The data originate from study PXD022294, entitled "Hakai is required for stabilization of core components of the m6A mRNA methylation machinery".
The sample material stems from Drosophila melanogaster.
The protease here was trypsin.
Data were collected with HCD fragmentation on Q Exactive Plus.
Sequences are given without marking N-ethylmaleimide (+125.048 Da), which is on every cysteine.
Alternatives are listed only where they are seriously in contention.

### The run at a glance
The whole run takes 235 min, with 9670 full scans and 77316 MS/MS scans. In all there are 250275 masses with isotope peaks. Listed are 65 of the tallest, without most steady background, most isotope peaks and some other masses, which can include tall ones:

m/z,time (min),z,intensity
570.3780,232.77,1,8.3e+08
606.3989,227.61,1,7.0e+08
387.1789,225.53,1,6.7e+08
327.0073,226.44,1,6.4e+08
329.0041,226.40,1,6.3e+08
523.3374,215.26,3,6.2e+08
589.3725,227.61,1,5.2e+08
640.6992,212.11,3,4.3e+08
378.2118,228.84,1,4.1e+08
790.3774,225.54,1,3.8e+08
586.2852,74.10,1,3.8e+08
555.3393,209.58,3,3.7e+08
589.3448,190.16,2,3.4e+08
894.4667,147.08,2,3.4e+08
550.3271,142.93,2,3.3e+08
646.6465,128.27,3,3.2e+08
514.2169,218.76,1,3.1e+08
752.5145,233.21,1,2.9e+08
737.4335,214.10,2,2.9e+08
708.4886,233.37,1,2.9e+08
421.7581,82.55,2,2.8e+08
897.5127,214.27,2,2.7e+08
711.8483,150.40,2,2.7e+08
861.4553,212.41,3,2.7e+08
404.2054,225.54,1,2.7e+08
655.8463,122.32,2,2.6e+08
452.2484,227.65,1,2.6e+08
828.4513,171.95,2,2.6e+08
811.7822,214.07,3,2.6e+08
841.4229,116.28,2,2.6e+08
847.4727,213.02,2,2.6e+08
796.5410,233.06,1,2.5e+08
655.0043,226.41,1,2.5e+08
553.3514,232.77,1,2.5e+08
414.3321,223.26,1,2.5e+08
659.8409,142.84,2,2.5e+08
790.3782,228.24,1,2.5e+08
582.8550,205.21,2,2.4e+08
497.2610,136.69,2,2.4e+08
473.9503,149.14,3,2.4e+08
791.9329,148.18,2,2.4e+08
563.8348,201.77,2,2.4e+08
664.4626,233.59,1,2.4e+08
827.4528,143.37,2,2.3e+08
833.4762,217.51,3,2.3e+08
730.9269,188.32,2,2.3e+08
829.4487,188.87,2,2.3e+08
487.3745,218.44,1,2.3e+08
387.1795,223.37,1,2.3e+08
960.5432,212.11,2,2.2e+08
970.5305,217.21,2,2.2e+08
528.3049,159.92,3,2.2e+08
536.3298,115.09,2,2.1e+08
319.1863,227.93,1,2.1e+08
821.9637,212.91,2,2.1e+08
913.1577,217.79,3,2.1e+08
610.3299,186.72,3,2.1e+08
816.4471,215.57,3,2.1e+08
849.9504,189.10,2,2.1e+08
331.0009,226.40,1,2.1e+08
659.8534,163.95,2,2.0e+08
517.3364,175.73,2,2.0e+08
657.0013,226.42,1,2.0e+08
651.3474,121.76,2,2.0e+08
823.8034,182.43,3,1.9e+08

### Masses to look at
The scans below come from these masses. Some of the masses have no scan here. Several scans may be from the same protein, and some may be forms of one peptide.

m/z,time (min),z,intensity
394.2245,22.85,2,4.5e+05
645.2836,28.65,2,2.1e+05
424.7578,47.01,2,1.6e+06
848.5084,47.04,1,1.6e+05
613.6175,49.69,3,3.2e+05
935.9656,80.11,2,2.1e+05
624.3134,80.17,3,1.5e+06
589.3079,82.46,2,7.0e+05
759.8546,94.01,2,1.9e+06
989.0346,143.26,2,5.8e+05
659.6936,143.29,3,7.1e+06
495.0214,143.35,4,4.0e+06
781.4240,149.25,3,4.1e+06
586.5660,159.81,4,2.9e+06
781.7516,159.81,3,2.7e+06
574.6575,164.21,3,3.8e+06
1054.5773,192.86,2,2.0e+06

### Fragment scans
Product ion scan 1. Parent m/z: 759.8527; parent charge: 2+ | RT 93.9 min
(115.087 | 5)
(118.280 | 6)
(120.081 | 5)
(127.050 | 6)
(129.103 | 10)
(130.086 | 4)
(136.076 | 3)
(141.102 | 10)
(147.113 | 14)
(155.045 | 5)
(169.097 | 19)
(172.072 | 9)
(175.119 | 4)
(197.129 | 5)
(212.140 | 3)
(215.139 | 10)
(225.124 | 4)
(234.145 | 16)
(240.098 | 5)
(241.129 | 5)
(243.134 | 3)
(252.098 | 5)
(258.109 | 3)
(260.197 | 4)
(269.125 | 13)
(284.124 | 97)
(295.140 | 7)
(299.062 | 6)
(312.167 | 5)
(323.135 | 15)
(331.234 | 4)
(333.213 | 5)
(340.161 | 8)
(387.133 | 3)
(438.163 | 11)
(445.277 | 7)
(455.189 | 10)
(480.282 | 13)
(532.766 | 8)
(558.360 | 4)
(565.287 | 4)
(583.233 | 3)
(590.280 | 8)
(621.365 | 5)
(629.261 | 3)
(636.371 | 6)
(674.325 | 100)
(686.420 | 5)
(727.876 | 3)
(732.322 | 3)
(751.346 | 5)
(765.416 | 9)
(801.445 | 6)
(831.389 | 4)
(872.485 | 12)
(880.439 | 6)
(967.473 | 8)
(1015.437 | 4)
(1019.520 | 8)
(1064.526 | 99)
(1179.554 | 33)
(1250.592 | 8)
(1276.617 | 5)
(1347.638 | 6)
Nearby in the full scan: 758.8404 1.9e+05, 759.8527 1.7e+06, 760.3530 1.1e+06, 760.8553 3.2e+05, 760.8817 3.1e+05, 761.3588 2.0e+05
Proposed peptide: GNPADPSDEGVFVSK 90%
From: Protein lap4 (scrib, Q7KRY7)
Assignments: 120.081: Imm-F, 129.103: y(1)-H2O+, 130.086: y(1)-NH3+, 141.102: internal PA-CO, 147.113: y(1)+, 155.045: b(2)-NH3+, 169.097: internal PA, 172.072: b(2)+, 234.145: y(2)+, 241.129: a(3)+, 252.098: b(3)-NH3+, 269.125: b(3)+, 284.124: internal PAD, 312.167: a(4)+, 323.135: b(4)-NH3+, 333.213: y(3)+, 340.161: b(4)+, 438.163: b(5)-NH3+, 455.189: b(5)+, 480.282: y(4)+, 532.766: y(10)++, 583.233: internal PADPSD, 590.280: y(11)++, 636.371: y(6)+, 674.325: y(13)++, 751.346: precursor-NH3++, 765.416: y(7)+, 880.439: y(8)+, 967.473: y(9)+, 1064.526: y(10)+, 1179.554: y(11)+, 1250.592: y(12)+, 1347.638: y(13)+
Probably mixed in: EIEQM[+15.9949]ADQINAIK, 2+, precursor 759.88. Ions: 243.134: b(2)+, 260.197: y(2)+, 331.234: y(3)+, 445.277: y(4)+, 558.360: y(5)+, 686.420: y(6)+, 801.445: y(7)+, 872.485: y(8)+, 1019.520: y(9)+, 1276.617: y(11)+

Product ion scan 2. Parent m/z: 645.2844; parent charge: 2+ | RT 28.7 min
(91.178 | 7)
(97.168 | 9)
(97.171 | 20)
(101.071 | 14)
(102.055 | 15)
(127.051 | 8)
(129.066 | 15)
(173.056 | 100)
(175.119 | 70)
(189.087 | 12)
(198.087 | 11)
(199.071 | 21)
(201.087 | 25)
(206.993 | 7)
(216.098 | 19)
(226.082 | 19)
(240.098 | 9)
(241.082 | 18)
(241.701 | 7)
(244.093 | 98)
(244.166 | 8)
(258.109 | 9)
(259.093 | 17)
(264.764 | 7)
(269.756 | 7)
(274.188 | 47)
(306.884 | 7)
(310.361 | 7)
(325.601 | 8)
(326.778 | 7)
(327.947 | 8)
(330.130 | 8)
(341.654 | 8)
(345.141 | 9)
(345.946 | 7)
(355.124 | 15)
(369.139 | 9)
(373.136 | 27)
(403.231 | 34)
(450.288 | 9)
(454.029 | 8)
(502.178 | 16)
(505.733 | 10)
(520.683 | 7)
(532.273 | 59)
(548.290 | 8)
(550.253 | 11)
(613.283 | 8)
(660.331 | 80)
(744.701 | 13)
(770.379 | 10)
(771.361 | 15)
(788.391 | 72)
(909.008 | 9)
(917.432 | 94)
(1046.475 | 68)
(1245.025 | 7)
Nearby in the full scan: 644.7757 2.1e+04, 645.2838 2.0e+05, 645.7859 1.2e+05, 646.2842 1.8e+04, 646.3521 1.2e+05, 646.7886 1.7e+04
Proposed peptide: DGAEEQQEEVR 99%
From: Protein lap4 (scrib, Q7KRY7)
Assignments: 101.071: Imm-Q, 102.055: Imm-E, 129.066: internal GA, 173.056: b(2)+, 175.119: y(1)+, 201.087: internal AE, 216.098: a(3)+, 226.082: b(3)-H2O+, 240.098: internal EQ-H2O, 241.082: internal EE-H2O, 244.093: b(3)+, 258.109: internal EQ, 259.093: internal EE, 274.188: y(2)+, 330.130: internal AEE, 345.141: a(4)+, 355.124: b(4)-H2O+, 373.136: b(4)+, 403.231: y(3)+, 502.178: b(5)+, 532.273: y(4)+, 550.253: y(9)-H2O++, 660.331: y(5)+, 770.379: y(6)-H2O+, 771.361: y(6)-NH3+, 788.391: y(6)+, 917.432: y(7)+, 1046.475: y(8)+

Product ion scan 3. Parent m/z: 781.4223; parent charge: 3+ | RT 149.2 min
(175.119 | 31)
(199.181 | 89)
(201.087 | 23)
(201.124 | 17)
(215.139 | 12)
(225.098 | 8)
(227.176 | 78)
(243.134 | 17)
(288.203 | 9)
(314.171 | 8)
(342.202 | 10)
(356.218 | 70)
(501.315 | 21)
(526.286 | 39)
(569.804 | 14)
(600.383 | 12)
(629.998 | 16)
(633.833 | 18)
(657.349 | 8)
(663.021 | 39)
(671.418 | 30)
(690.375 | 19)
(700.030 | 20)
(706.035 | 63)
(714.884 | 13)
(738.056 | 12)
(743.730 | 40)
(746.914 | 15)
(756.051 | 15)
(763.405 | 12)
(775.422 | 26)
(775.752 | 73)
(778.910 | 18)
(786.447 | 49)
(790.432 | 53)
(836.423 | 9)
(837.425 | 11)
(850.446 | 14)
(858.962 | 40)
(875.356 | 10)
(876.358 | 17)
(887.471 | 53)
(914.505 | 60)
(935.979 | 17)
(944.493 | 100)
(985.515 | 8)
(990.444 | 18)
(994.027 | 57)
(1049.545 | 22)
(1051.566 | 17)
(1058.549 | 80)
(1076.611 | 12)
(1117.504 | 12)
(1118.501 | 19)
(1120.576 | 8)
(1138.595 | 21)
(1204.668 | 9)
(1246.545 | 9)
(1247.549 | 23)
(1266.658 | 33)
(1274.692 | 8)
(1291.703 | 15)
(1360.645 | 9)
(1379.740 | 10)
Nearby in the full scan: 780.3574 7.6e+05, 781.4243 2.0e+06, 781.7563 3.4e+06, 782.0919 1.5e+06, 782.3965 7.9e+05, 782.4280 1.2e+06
Proposed peptide: LLEVNGHSLLGASHQDAVNVLR 99%
From: Protein lap4 (scrib, Q7KRY7)
Assignments: 175.119: y(1)+, 199.181: a(2)+, 201.124: internal SL, 215.139: internal LE-CO, 225.098: internal HS, 227.176: b(2)+, 243.134: internal LE, 288.203: y(2)+, 342.202: internal LEV, 356.218: b(3)+, 501.315: y(4)+, 526.286: y(9)++, 569.804: y(10)++, 600.383: y(5)+, 633.833: y(12)++, 663.021: y(19)+++, 671.418: y(6)+, 690.375: y(13)++, 706.035: y(20)+++, 714.884: b(14)++, 743.730: y(21)+++, 746.914: y(14)++, 763.405: b(7)+, 775.422: precursor-H2O+++, 775.752: precursor-NH3+++, 778.910: b(15)++, 786.447: y(7)+, 790.432: y(15)++, 836.423: b(16)++, 850.446: b(8)+, 858.962: y(16)++, 887.471: y(17)++, 914.505: y(8)+, 935.979: y(18)-NH3++, 944.493: y(18)++, 985.515: y(19)-NH3++, 994.027: y(19)++, 1049.545: y(20)-H2O++, 1051.566: y(9)+, 1058.549: y(20)++, 1076.611: b(10)+, 1120.576: y(10)-H2O+, 1138.595: y(10)+, 1204.668: b(12)+, 1266.658: y(12)+, 1291.703: b(13)+, 1379.740: y(13)+

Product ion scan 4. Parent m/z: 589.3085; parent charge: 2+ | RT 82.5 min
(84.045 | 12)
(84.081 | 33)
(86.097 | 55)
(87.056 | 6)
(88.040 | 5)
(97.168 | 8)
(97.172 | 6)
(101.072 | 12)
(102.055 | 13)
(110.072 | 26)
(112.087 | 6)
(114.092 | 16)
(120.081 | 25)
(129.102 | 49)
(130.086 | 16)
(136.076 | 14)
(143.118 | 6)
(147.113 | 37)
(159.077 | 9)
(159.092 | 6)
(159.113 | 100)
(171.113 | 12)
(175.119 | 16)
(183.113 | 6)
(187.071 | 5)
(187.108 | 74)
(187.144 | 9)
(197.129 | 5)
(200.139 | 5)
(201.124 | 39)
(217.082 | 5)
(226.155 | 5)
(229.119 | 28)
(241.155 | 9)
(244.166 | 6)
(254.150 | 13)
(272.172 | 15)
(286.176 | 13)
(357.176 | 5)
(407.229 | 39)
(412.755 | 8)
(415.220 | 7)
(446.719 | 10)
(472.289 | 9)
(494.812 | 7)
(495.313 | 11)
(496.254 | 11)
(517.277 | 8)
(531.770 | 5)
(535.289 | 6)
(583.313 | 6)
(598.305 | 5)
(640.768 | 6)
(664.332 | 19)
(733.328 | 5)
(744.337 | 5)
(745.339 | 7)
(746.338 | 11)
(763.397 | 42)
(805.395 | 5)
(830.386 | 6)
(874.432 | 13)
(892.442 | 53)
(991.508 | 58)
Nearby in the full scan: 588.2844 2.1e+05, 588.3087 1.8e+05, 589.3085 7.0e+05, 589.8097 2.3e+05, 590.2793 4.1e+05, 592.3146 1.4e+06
Proposed peptide: SVVEVEQPYK 99%
From: Protein lap4 (scrib, Q7KRY7)
Assignments: 84.045: Imm-E-H2O, 84.081: Imm-K-NH3, 101.072: Imm-Q, 102.055: Imm-E, 129.102: y(1)-H2O+, 130.086: y(1)-NH3+, 136.076: Imm-Y, 147.113: y(1)+, 159.113: a(2)+, 187.108: b(2)+, 201.124: internal VE-CO, 229.119: internal VE, 286.176: b(3)+, 357.176: internal VEQ, 407.229: y(3)+, 415.220: b(4)+, 446.719: y(7)++, 496.254: y(8)++, 517.277: y(4)-H2O+, 535.289: y(4)+, 664.332: y(5)+, 763.397: y(6)+, 874.432: y(7)-H2O+, 892.442: y(7)+, 991.508: y(8)+

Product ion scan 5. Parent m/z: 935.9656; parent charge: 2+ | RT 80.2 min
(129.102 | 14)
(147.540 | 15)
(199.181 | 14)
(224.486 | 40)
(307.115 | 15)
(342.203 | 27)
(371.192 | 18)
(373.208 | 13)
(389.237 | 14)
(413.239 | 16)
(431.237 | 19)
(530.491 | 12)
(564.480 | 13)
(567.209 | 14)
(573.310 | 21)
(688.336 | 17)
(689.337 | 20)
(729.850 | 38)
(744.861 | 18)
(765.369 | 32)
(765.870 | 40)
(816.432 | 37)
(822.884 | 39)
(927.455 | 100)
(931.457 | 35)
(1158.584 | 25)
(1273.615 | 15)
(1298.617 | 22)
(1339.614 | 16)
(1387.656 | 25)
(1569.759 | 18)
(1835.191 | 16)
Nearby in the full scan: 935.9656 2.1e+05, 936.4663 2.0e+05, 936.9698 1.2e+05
Proposed peptide: LLDAANDNIDKDAAQQR 99%
From: Protein lap4 (scrib, Q7KRY7)
Assignments: 199.181: a(2)+, 342.203: b(3)+, 371.192: internal LDAA, 413.239: b(4)+, 431.237: y(3)+, 573.310: y(5)+, 688.336: y(6)+, 729.850: y(13)++, 765.369: y(14)++, 765.870: y(14)++ isotope, 816.432: y(7)+, 822.884: y(15)++, 927.455: precursor-NH3++, 931.457: y(8)+, 1158.584: y(10)+, 1273.615: y(11)+, 1298.617: b(12)+, 1387.656: y(12)+

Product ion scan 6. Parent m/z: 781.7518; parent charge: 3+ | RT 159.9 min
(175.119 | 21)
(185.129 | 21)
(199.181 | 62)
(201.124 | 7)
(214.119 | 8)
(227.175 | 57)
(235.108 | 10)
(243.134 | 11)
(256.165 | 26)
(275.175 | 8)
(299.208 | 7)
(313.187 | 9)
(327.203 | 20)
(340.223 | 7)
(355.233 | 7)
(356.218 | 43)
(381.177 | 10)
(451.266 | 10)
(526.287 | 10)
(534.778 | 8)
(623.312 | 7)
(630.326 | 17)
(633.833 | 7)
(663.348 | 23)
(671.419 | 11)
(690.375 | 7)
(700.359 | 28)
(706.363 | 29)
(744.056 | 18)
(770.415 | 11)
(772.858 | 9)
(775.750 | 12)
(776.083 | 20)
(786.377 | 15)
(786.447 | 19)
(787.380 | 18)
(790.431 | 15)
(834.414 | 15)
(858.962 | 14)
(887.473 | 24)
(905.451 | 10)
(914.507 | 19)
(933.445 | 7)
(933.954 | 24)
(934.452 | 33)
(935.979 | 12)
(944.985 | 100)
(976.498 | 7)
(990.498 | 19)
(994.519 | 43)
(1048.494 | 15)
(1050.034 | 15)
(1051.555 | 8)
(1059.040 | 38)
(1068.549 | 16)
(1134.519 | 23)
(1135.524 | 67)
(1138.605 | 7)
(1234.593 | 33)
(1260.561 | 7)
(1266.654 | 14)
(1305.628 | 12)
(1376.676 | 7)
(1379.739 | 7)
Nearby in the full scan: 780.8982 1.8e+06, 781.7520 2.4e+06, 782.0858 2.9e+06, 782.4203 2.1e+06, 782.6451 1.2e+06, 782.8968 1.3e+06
Compared with scan 3, the neutral mass is about 0.99 Da heavier. Recurring here: scan 3's y(10)+, y(12)+, y(12)++, y(13)+, y(13)++, y(15)++, y(16)++ and y(17)++. Shifted by that mass, divided by the ion's charge: scan 3's y(18)++ to 944.985, y(19)++ to 994.519, y(19)+++ to 663.348, y(20)++ to 1059.040, y(21)+++ to 744.056.
Proposed peptide: LLEVN[+0.9840]GHSLLGASHQDAVNVLR 99%
From: Protein lap4 (scrib, Q7KRY7)
Assignments: 175.119: y(1)+, 199.181: a(2)+, 201.124: internal SL, 214.119: internal VN, 227.175: b(2)+, 243.134: internal LE, 313.187: internal VNV, 327.203: internal NVL, 355.233: internal LLGA, 356.218: b(3)+, 451.266: internal HSLL, 526.287: y(9)++, 633.833: y(12)++, 663.348: y(19)+++, 671.419: y(6)+, 690.375: y(13)++, 706.363: b(14)-H2O++, 744.056: y(21)+++, 775.750: precursor-H2O+++, 776.083: precursor-NH3+++, 786.447: y(7)+, 790.431: y(15)++, 858.962: y(16)++, 887.473: y(17)++, 914.507: y(8)+, 935.979: y(18)-H2O++, 944.985: y(18)++, 994.519: y(19)++, 1050.034: y(20)-H2O++, 1051.555: y(9)+, 1059.040: y(20)++, 1138.605: y(10)+, 1266.654: y(12)+, 1379.739: y(13)+

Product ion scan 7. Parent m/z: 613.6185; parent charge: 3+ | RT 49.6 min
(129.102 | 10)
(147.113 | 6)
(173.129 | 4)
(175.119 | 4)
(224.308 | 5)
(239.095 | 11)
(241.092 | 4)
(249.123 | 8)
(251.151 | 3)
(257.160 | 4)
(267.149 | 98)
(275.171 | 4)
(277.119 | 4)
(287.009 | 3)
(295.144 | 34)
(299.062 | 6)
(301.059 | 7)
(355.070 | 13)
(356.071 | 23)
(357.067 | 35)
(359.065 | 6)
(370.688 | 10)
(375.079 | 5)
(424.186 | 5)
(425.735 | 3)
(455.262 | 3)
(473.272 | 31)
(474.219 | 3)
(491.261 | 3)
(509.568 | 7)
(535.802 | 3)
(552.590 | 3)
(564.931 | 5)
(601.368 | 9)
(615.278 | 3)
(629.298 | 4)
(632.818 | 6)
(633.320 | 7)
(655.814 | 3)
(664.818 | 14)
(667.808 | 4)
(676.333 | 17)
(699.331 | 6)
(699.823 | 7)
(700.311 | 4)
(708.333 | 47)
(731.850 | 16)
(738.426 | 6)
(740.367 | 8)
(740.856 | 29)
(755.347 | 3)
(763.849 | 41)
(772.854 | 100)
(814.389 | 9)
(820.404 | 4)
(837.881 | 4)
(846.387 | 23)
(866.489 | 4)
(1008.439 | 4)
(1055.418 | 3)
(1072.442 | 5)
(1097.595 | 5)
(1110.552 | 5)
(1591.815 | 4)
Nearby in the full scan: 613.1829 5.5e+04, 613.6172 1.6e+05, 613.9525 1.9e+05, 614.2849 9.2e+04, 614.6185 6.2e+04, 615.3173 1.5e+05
Proposed peptide: FFESAM[+15.9949]EDQHKPTQK 99%
From: Protein lap4 (scrib, Q7KRY7)
Assignments: 129.102: y(1)-H2O+, 147.113: y(1)+, 249.123: internal FE-CO, 257.160: y(2)-H2O+, 267.149: a(2)+, 275.171: y(2)+, 277.119: internal FE, 295.144: b(2)+, 424.186: b(3)+, 455.262: y(4)-H2O+, 473.272: y(4)+, 491.261: y(8)++, 601.368: y(5)+, 629.298: y(10)++, 632.818: y(11)-CH4SO++, 633.320: y(11)-CH4SO++ isotope, 655.814: y(11)-H2O++, 664.818: y(11)++, 676.333: y(12)-CH4SO++, 699.331: y(12)-H2O++, 699.823: y(12)-NH3++, 708.333: y(12)++, 738.426: y(6)+, 740.856: y(13)-CH4SO++, 763.849: y(13)-H2O++, 772.854: y(13)++, 814.389: y(14)-CH4SO++, 846.387: y(14)++, 866.489: y(7)+, 1110.552: y(9)+

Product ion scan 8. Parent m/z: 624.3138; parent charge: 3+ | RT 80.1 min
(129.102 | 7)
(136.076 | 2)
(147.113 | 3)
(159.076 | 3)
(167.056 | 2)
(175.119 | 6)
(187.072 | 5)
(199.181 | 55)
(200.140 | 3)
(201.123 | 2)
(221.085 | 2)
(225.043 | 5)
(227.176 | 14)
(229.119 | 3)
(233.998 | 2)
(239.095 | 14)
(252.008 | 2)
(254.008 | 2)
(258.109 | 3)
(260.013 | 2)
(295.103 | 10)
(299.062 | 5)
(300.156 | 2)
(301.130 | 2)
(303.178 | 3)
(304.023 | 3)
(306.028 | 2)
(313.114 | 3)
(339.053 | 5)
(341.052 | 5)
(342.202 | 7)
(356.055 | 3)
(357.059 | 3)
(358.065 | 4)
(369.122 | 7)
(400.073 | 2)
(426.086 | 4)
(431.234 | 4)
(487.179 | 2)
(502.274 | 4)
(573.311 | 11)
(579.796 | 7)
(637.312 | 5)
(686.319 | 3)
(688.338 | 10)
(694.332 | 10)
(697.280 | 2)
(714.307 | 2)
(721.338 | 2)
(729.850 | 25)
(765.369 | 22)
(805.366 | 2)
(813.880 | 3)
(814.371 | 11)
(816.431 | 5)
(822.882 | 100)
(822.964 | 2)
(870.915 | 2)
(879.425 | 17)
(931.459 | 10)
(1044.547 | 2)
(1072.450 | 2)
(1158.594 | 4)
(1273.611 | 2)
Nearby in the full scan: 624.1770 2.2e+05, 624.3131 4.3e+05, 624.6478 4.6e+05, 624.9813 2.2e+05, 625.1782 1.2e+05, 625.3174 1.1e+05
The same neutral mass as scan 5, at another charge and at about the same time. Recurring here: scan 5's y(6)+, y(7)+, y(8)+, y(10)+, y(11)+, y(13)++, y(14)++ and y(15)++.
Proposed peptide: LLDAANDNIDKDAAQQR 99%
From: Protein lap4 (scrib, Q7KRY7)
Assignments: 159.076: internal DA-CO, 175.119: y(1)+, 187.072: internal DA, 199.181: a(2)+, 201.123: internal LD-CO, 227.176: b(2)+, 229.119: internal LD, 258.109: internal DAA, 300.156: internal LDA, 303.178: y(2)+, 342.202: b(3)+, 431.234: y(3)+, 502.274: y(4)+, 573.311: y(5)+, 579.796: y(10)++, 637.312: y(11)++, 688.338: y(6)+, 694.332: y(12)++, 721.338: y(13)-NH3++, 729.850: y(13)++, 765.369: y(14)++, 813.880: y(15)-H2O++, 814.371: y(15)-NH3++, 816.431: y(7)+, 822.882: y(15)++, 870.915: y(16)-NH3++, 879.425: y(16)++, 931.459: y(8)+, 1044.547: y(9)+, 1158.594: y(10)+, 1273.611: y(11)+

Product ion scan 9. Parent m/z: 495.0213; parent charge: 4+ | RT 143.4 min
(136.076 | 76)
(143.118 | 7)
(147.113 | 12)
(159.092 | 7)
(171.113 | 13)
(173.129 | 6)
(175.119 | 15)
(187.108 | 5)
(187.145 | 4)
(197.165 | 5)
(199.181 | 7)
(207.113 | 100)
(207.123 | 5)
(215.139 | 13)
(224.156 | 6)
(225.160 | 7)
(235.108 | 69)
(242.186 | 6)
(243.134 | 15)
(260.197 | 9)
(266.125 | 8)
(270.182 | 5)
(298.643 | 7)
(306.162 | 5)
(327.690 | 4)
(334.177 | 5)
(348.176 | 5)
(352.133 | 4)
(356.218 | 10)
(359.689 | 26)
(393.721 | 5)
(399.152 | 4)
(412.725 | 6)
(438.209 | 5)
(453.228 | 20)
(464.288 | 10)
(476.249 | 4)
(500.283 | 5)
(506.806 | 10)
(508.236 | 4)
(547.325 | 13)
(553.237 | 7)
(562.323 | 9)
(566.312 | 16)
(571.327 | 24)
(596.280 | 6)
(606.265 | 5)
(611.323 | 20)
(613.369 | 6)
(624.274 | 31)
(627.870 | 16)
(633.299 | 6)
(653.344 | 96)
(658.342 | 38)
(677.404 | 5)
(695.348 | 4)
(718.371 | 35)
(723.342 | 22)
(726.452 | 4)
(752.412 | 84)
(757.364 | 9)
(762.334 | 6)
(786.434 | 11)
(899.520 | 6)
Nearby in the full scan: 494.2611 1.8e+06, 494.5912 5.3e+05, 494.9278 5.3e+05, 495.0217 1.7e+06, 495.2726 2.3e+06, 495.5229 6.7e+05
Proposed peptide: ATHQDAVLELLKPGDEIK 99%
From: Protein lap4 (scrib, Q7KRY7)
Assignments: 147.113: y(1)+, 242.186: y(2)-H2O+, 260.197: y(2)+, 356.218: internal LEL, 393.721: y(7)++, 399.152: internal PGDE, 438.209: b(4)+, 506.806: y(9)++, 553.237: b(5)+, 562.323: y(10)-H2O++, 571.327: y(10)++, 596.280: a(6)+, 606.265: b(6)-H2O+, 624.274: b(6)+, 627.870: y(11)++, 658.342: y(6)+, 677.404: y(12)++, 695.348: a(7)+, 723.342: b(7)+, 786.434: y(7)+, 899.520: y(8)+

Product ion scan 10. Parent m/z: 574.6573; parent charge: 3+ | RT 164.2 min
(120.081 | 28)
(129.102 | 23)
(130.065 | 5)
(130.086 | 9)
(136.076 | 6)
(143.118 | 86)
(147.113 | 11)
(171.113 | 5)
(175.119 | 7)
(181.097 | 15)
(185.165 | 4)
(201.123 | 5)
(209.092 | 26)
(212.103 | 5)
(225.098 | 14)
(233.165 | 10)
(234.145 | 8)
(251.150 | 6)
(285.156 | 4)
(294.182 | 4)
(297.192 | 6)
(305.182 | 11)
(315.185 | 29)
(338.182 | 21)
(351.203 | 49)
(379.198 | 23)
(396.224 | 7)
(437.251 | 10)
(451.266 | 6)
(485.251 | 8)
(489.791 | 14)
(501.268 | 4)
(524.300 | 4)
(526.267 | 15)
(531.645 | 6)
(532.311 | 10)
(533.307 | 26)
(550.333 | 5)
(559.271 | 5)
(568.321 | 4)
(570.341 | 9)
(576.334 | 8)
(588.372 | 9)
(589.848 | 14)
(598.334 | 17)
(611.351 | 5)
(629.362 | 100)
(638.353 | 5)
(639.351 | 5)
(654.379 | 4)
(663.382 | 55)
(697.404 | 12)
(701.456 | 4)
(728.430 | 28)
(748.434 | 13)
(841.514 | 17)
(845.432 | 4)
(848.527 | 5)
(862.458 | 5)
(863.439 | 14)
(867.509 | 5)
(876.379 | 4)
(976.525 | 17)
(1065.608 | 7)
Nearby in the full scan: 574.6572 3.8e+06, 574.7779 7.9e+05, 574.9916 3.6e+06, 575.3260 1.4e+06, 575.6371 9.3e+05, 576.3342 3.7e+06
Proposed peptide: EPGIFISHIVPGGIASK 99%
From: Protein lap4 (scrib, Q7KRY7)
Assignments: 120.081: Imm-F, 129.102: y(1)-H2O+, 130.086: y(1)-NH3+, 143.118: internal GI-CO, 147.113: y(1)+, 171.113: internal GI, 201.123: y(4)-NH3++, 209.092: b(2)-H2O+, 212.103: internal PGG, 225.098: internal SH, 234.145: y(2)+, 251.150: internal HI, 305.182: y(3)+, 315.185: y(7)++, 338.182: internal ISH, 379.198: b(4)-H2O+, 396.224: internal PGGIA, 437.251: internal SHIV, 451.266: internal ISHI, 485.251: internal FISH, 489.791: y(10)++, 524.300: y(11)-H2O++, 526.267: b(5)-H2O+, 531.645: y(16)+++, 532.311: y(6)+, 533.307: y(11)++, 589.848: y(12)++, 611.351: y(7)-H2O+, 629.362: y(7)+, 639.351: b(6)-H2O+, 654.379: y(13)-H2O++, 663.382: y(13)++, 728.430: y(8)+, 748.434: y(15)++, 841.514: y(9)+, 863.439: b(8)-H2O+, 976.525: b(9)-H2O+, 1065.608: y(11)+

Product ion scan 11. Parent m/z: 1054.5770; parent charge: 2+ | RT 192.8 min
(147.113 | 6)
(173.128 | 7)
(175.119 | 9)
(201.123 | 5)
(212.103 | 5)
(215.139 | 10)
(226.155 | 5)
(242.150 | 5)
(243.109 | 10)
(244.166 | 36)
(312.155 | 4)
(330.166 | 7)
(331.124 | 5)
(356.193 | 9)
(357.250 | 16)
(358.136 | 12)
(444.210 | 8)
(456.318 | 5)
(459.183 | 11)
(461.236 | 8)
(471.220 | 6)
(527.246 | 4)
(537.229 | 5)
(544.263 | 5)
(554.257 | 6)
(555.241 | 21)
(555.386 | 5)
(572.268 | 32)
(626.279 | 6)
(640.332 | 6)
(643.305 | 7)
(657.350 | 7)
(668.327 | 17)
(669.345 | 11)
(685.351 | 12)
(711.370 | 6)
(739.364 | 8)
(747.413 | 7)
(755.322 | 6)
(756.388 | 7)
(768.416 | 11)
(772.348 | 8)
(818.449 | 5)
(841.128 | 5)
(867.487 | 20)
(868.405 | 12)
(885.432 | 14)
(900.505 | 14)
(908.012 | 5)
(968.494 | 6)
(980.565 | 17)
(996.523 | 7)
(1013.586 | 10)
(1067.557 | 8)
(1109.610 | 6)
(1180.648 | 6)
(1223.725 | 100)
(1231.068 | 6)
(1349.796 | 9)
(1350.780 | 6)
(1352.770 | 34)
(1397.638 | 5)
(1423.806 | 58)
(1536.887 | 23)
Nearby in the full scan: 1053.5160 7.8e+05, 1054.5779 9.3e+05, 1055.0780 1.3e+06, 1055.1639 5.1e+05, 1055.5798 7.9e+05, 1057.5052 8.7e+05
Proposed peptide: ITDNQLAEPLISEEVVLPK 99%
From: Protein lap4 (scrib, Q7KRY7)
Assignments: 147.113: y(1)+, 173.128: internal IS-CO, 201.123: internal IS, 215.139: b(2)+, 226.155: y(2)-H2O+, 242.150: internal QL, 243.109: internal NQ, 244.166: y(2)+, 312.155: b(3)-H2O+, 330.166: b(3)+, 331.124: internal TDN, 356.193: internal NQL, 357.250: y(3)+, 358.136: internal DNQ, 444.210: b(4)+, 456.318: y(4)+, 459.183: internal TDNQ, 471.220: internal DNQL, 554.257: b(5)-H2O+, 555.241: b(5)-NH3+, 555.386: y(5)+, 572.268: b(5)+, 668.327: b(6)-NH3+, 669.345: internal PLISEE, 685.351: b(6)+, 739.364: b(7)-NH3+, 756.388: b(7)+, 868.405: b(8)-NH3+, 885.432: b(8)+, 900.505: y(8)+, 1013.586: y(9)+, 1223.725: y(11)+, 1352.770: y(12)+, 1423.806: y(13)+, 1536.887: y(14)+

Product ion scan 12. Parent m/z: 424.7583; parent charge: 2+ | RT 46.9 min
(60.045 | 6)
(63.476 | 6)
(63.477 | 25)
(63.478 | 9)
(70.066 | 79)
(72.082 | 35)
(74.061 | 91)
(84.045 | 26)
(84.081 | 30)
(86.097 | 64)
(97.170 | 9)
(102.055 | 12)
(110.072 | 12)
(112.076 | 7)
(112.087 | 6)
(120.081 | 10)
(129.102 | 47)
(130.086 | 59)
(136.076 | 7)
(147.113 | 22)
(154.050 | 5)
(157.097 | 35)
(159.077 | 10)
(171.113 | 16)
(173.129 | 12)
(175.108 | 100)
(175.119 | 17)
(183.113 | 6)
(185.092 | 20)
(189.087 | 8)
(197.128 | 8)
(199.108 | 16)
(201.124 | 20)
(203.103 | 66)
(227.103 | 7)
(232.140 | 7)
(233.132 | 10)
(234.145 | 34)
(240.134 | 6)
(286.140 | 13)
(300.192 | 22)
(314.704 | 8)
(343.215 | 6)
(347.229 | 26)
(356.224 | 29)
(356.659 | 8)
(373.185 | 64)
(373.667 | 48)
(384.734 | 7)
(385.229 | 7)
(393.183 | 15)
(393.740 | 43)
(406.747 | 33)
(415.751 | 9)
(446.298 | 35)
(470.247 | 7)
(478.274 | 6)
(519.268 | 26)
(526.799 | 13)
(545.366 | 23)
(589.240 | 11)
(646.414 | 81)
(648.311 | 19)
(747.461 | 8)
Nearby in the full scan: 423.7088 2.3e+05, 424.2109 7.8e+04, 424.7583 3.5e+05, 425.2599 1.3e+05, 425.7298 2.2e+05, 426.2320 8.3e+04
Proposed peptide: TTTVVISK 99%
From: Protein lap4 (scrib, Q7KRY7)
Assignments: 60.045: Imm-S, 72.082: Imm-V, 74.061: a(1)+, 84.081: Imm-K-NH3, 86.097: Imm-L/I, 129.102: y(1)-H2O+, 130.086: y(1)-NH3+, 147.113: y(1)+, 173.129: internal TV-CO, 175.108: a(2)+, 183.113: internal TV-H2O, 185.092: b(2)-H2O+, 201.124: internal TV, 203.103: b(2)+, 234.145: y(2)+, 286.140: b(3)-H2O+, 300.192: internal TVV, 314.704: y(6)-H2O++, 347.229: y(3)+, 415.751: precursor-H2O++, 446.298: y(4)+, 545.366: y(5)+, 646.414: y(6)+, 747.461: y(7)+

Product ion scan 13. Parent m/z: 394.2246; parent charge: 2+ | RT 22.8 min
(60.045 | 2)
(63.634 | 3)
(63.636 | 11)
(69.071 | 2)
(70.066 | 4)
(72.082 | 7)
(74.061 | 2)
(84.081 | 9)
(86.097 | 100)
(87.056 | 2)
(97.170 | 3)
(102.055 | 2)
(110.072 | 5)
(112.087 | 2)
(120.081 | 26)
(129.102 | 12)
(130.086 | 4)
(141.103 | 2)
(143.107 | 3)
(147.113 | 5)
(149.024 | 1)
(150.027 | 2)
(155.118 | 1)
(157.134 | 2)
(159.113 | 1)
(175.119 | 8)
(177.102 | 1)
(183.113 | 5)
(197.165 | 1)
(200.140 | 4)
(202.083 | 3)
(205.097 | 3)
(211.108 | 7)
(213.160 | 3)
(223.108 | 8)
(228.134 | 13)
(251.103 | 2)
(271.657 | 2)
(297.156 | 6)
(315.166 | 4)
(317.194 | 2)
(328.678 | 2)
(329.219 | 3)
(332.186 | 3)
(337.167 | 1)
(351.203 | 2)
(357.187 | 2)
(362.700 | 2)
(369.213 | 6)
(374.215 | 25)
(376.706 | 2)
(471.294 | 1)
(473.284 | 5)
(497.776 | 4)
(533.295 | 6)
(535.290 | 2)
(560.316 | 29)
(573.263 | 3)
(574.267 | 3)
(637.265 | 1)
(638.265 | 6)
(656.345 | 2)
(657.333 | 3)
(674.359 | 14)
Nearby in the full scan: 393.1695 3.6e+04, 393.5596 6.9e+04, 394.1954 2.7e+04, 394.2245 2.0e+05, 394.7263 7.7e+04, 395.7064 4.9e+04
Proposed peptide: INSVGAAR 99%
From: Protein lap4 (scrib, Q7KRY7)
Assignments: 60.045: Imm-S, 72.082: Imm-V, 86.097: Imm-L/I, 87.056: Imm-N, 112.087: Imm-R-NH3, 175.119: y(1)+, 200.140: a(2)+, 202.083: internal NS, 211.108: b(2)-NH3+, 228.134: b(2)+, 271.657: y(6)-H2O++, 297.156: b(3)-H2O+, 315.166: b(3)+, 317.194: y(3)+, 328.678: y(7)-H2O++, 357.187: y(4)-NH3+, 374.215: y(4)+, 473.284: y(5)+, 560.316: y(6)+, 656.345: y(7)-H2O+, 657.333: y(7)-NH3+, 674.359: y(7)+

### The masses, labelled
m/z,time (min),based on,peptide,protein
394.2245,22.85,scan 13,INSVGAAR,scrib
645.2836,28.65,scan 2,DGAEEQQEEVR,scrib
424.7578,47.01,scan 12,TTTVVISK,scrib
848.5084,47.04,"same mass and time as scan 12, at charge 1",TTTVVISK,scrib
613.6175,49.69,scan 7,FFESAM[+15.9949]EDQHKPTQK,scrib
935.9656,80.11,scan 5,LLDAANDNIDKDAAQQR,scrib
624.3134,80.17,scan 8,LLDAANDNIDKDAAQQR,scrib
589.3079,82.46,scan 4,SVVEVEQPYK,scrib
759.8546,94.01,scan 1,GNPADPSDEGVFVSK,scrib
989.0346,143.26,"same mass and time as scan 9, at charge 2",ATHQDAVLELLKPGDEIK,scrib
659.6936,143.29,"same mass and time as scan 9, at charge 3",ATHQDAVLELLKPGDEIK,scrib
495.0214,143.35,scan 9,ATHQDAVLELLKPGDEIK,scrib
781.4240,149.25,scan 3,LLEVNGHSLLGASHQDAVNVLR,scrib
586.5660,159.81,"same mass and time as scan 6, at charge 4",LLEVN[+0.9840]GHSLLGASHQDAVNVLR,scrib
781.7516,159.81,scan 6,LLEVN[+0.9840]GHSLLGASHQDAVNVLR,scrib
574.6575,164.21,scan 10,EPGIFISHIVPGGIASK,scrib
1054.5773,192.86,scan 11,ITDNQLAEPLISEEVVLPK,scrib

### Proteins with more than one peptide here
- Scans 1, 2, 3, 4, 5, 6, 7, 8, 9, 10, 11, 12 and 13: 11 peptides of Protein lap4 (scrib, Q7KRY7). These scans cover residues 1054-1063, 1226-1244, 1268-1284, 1305-1322, 1360-1382, 1393-1414, 1618-1625, 1703-1713, 1731-1745 and 1780-1796 of its 1851 residues.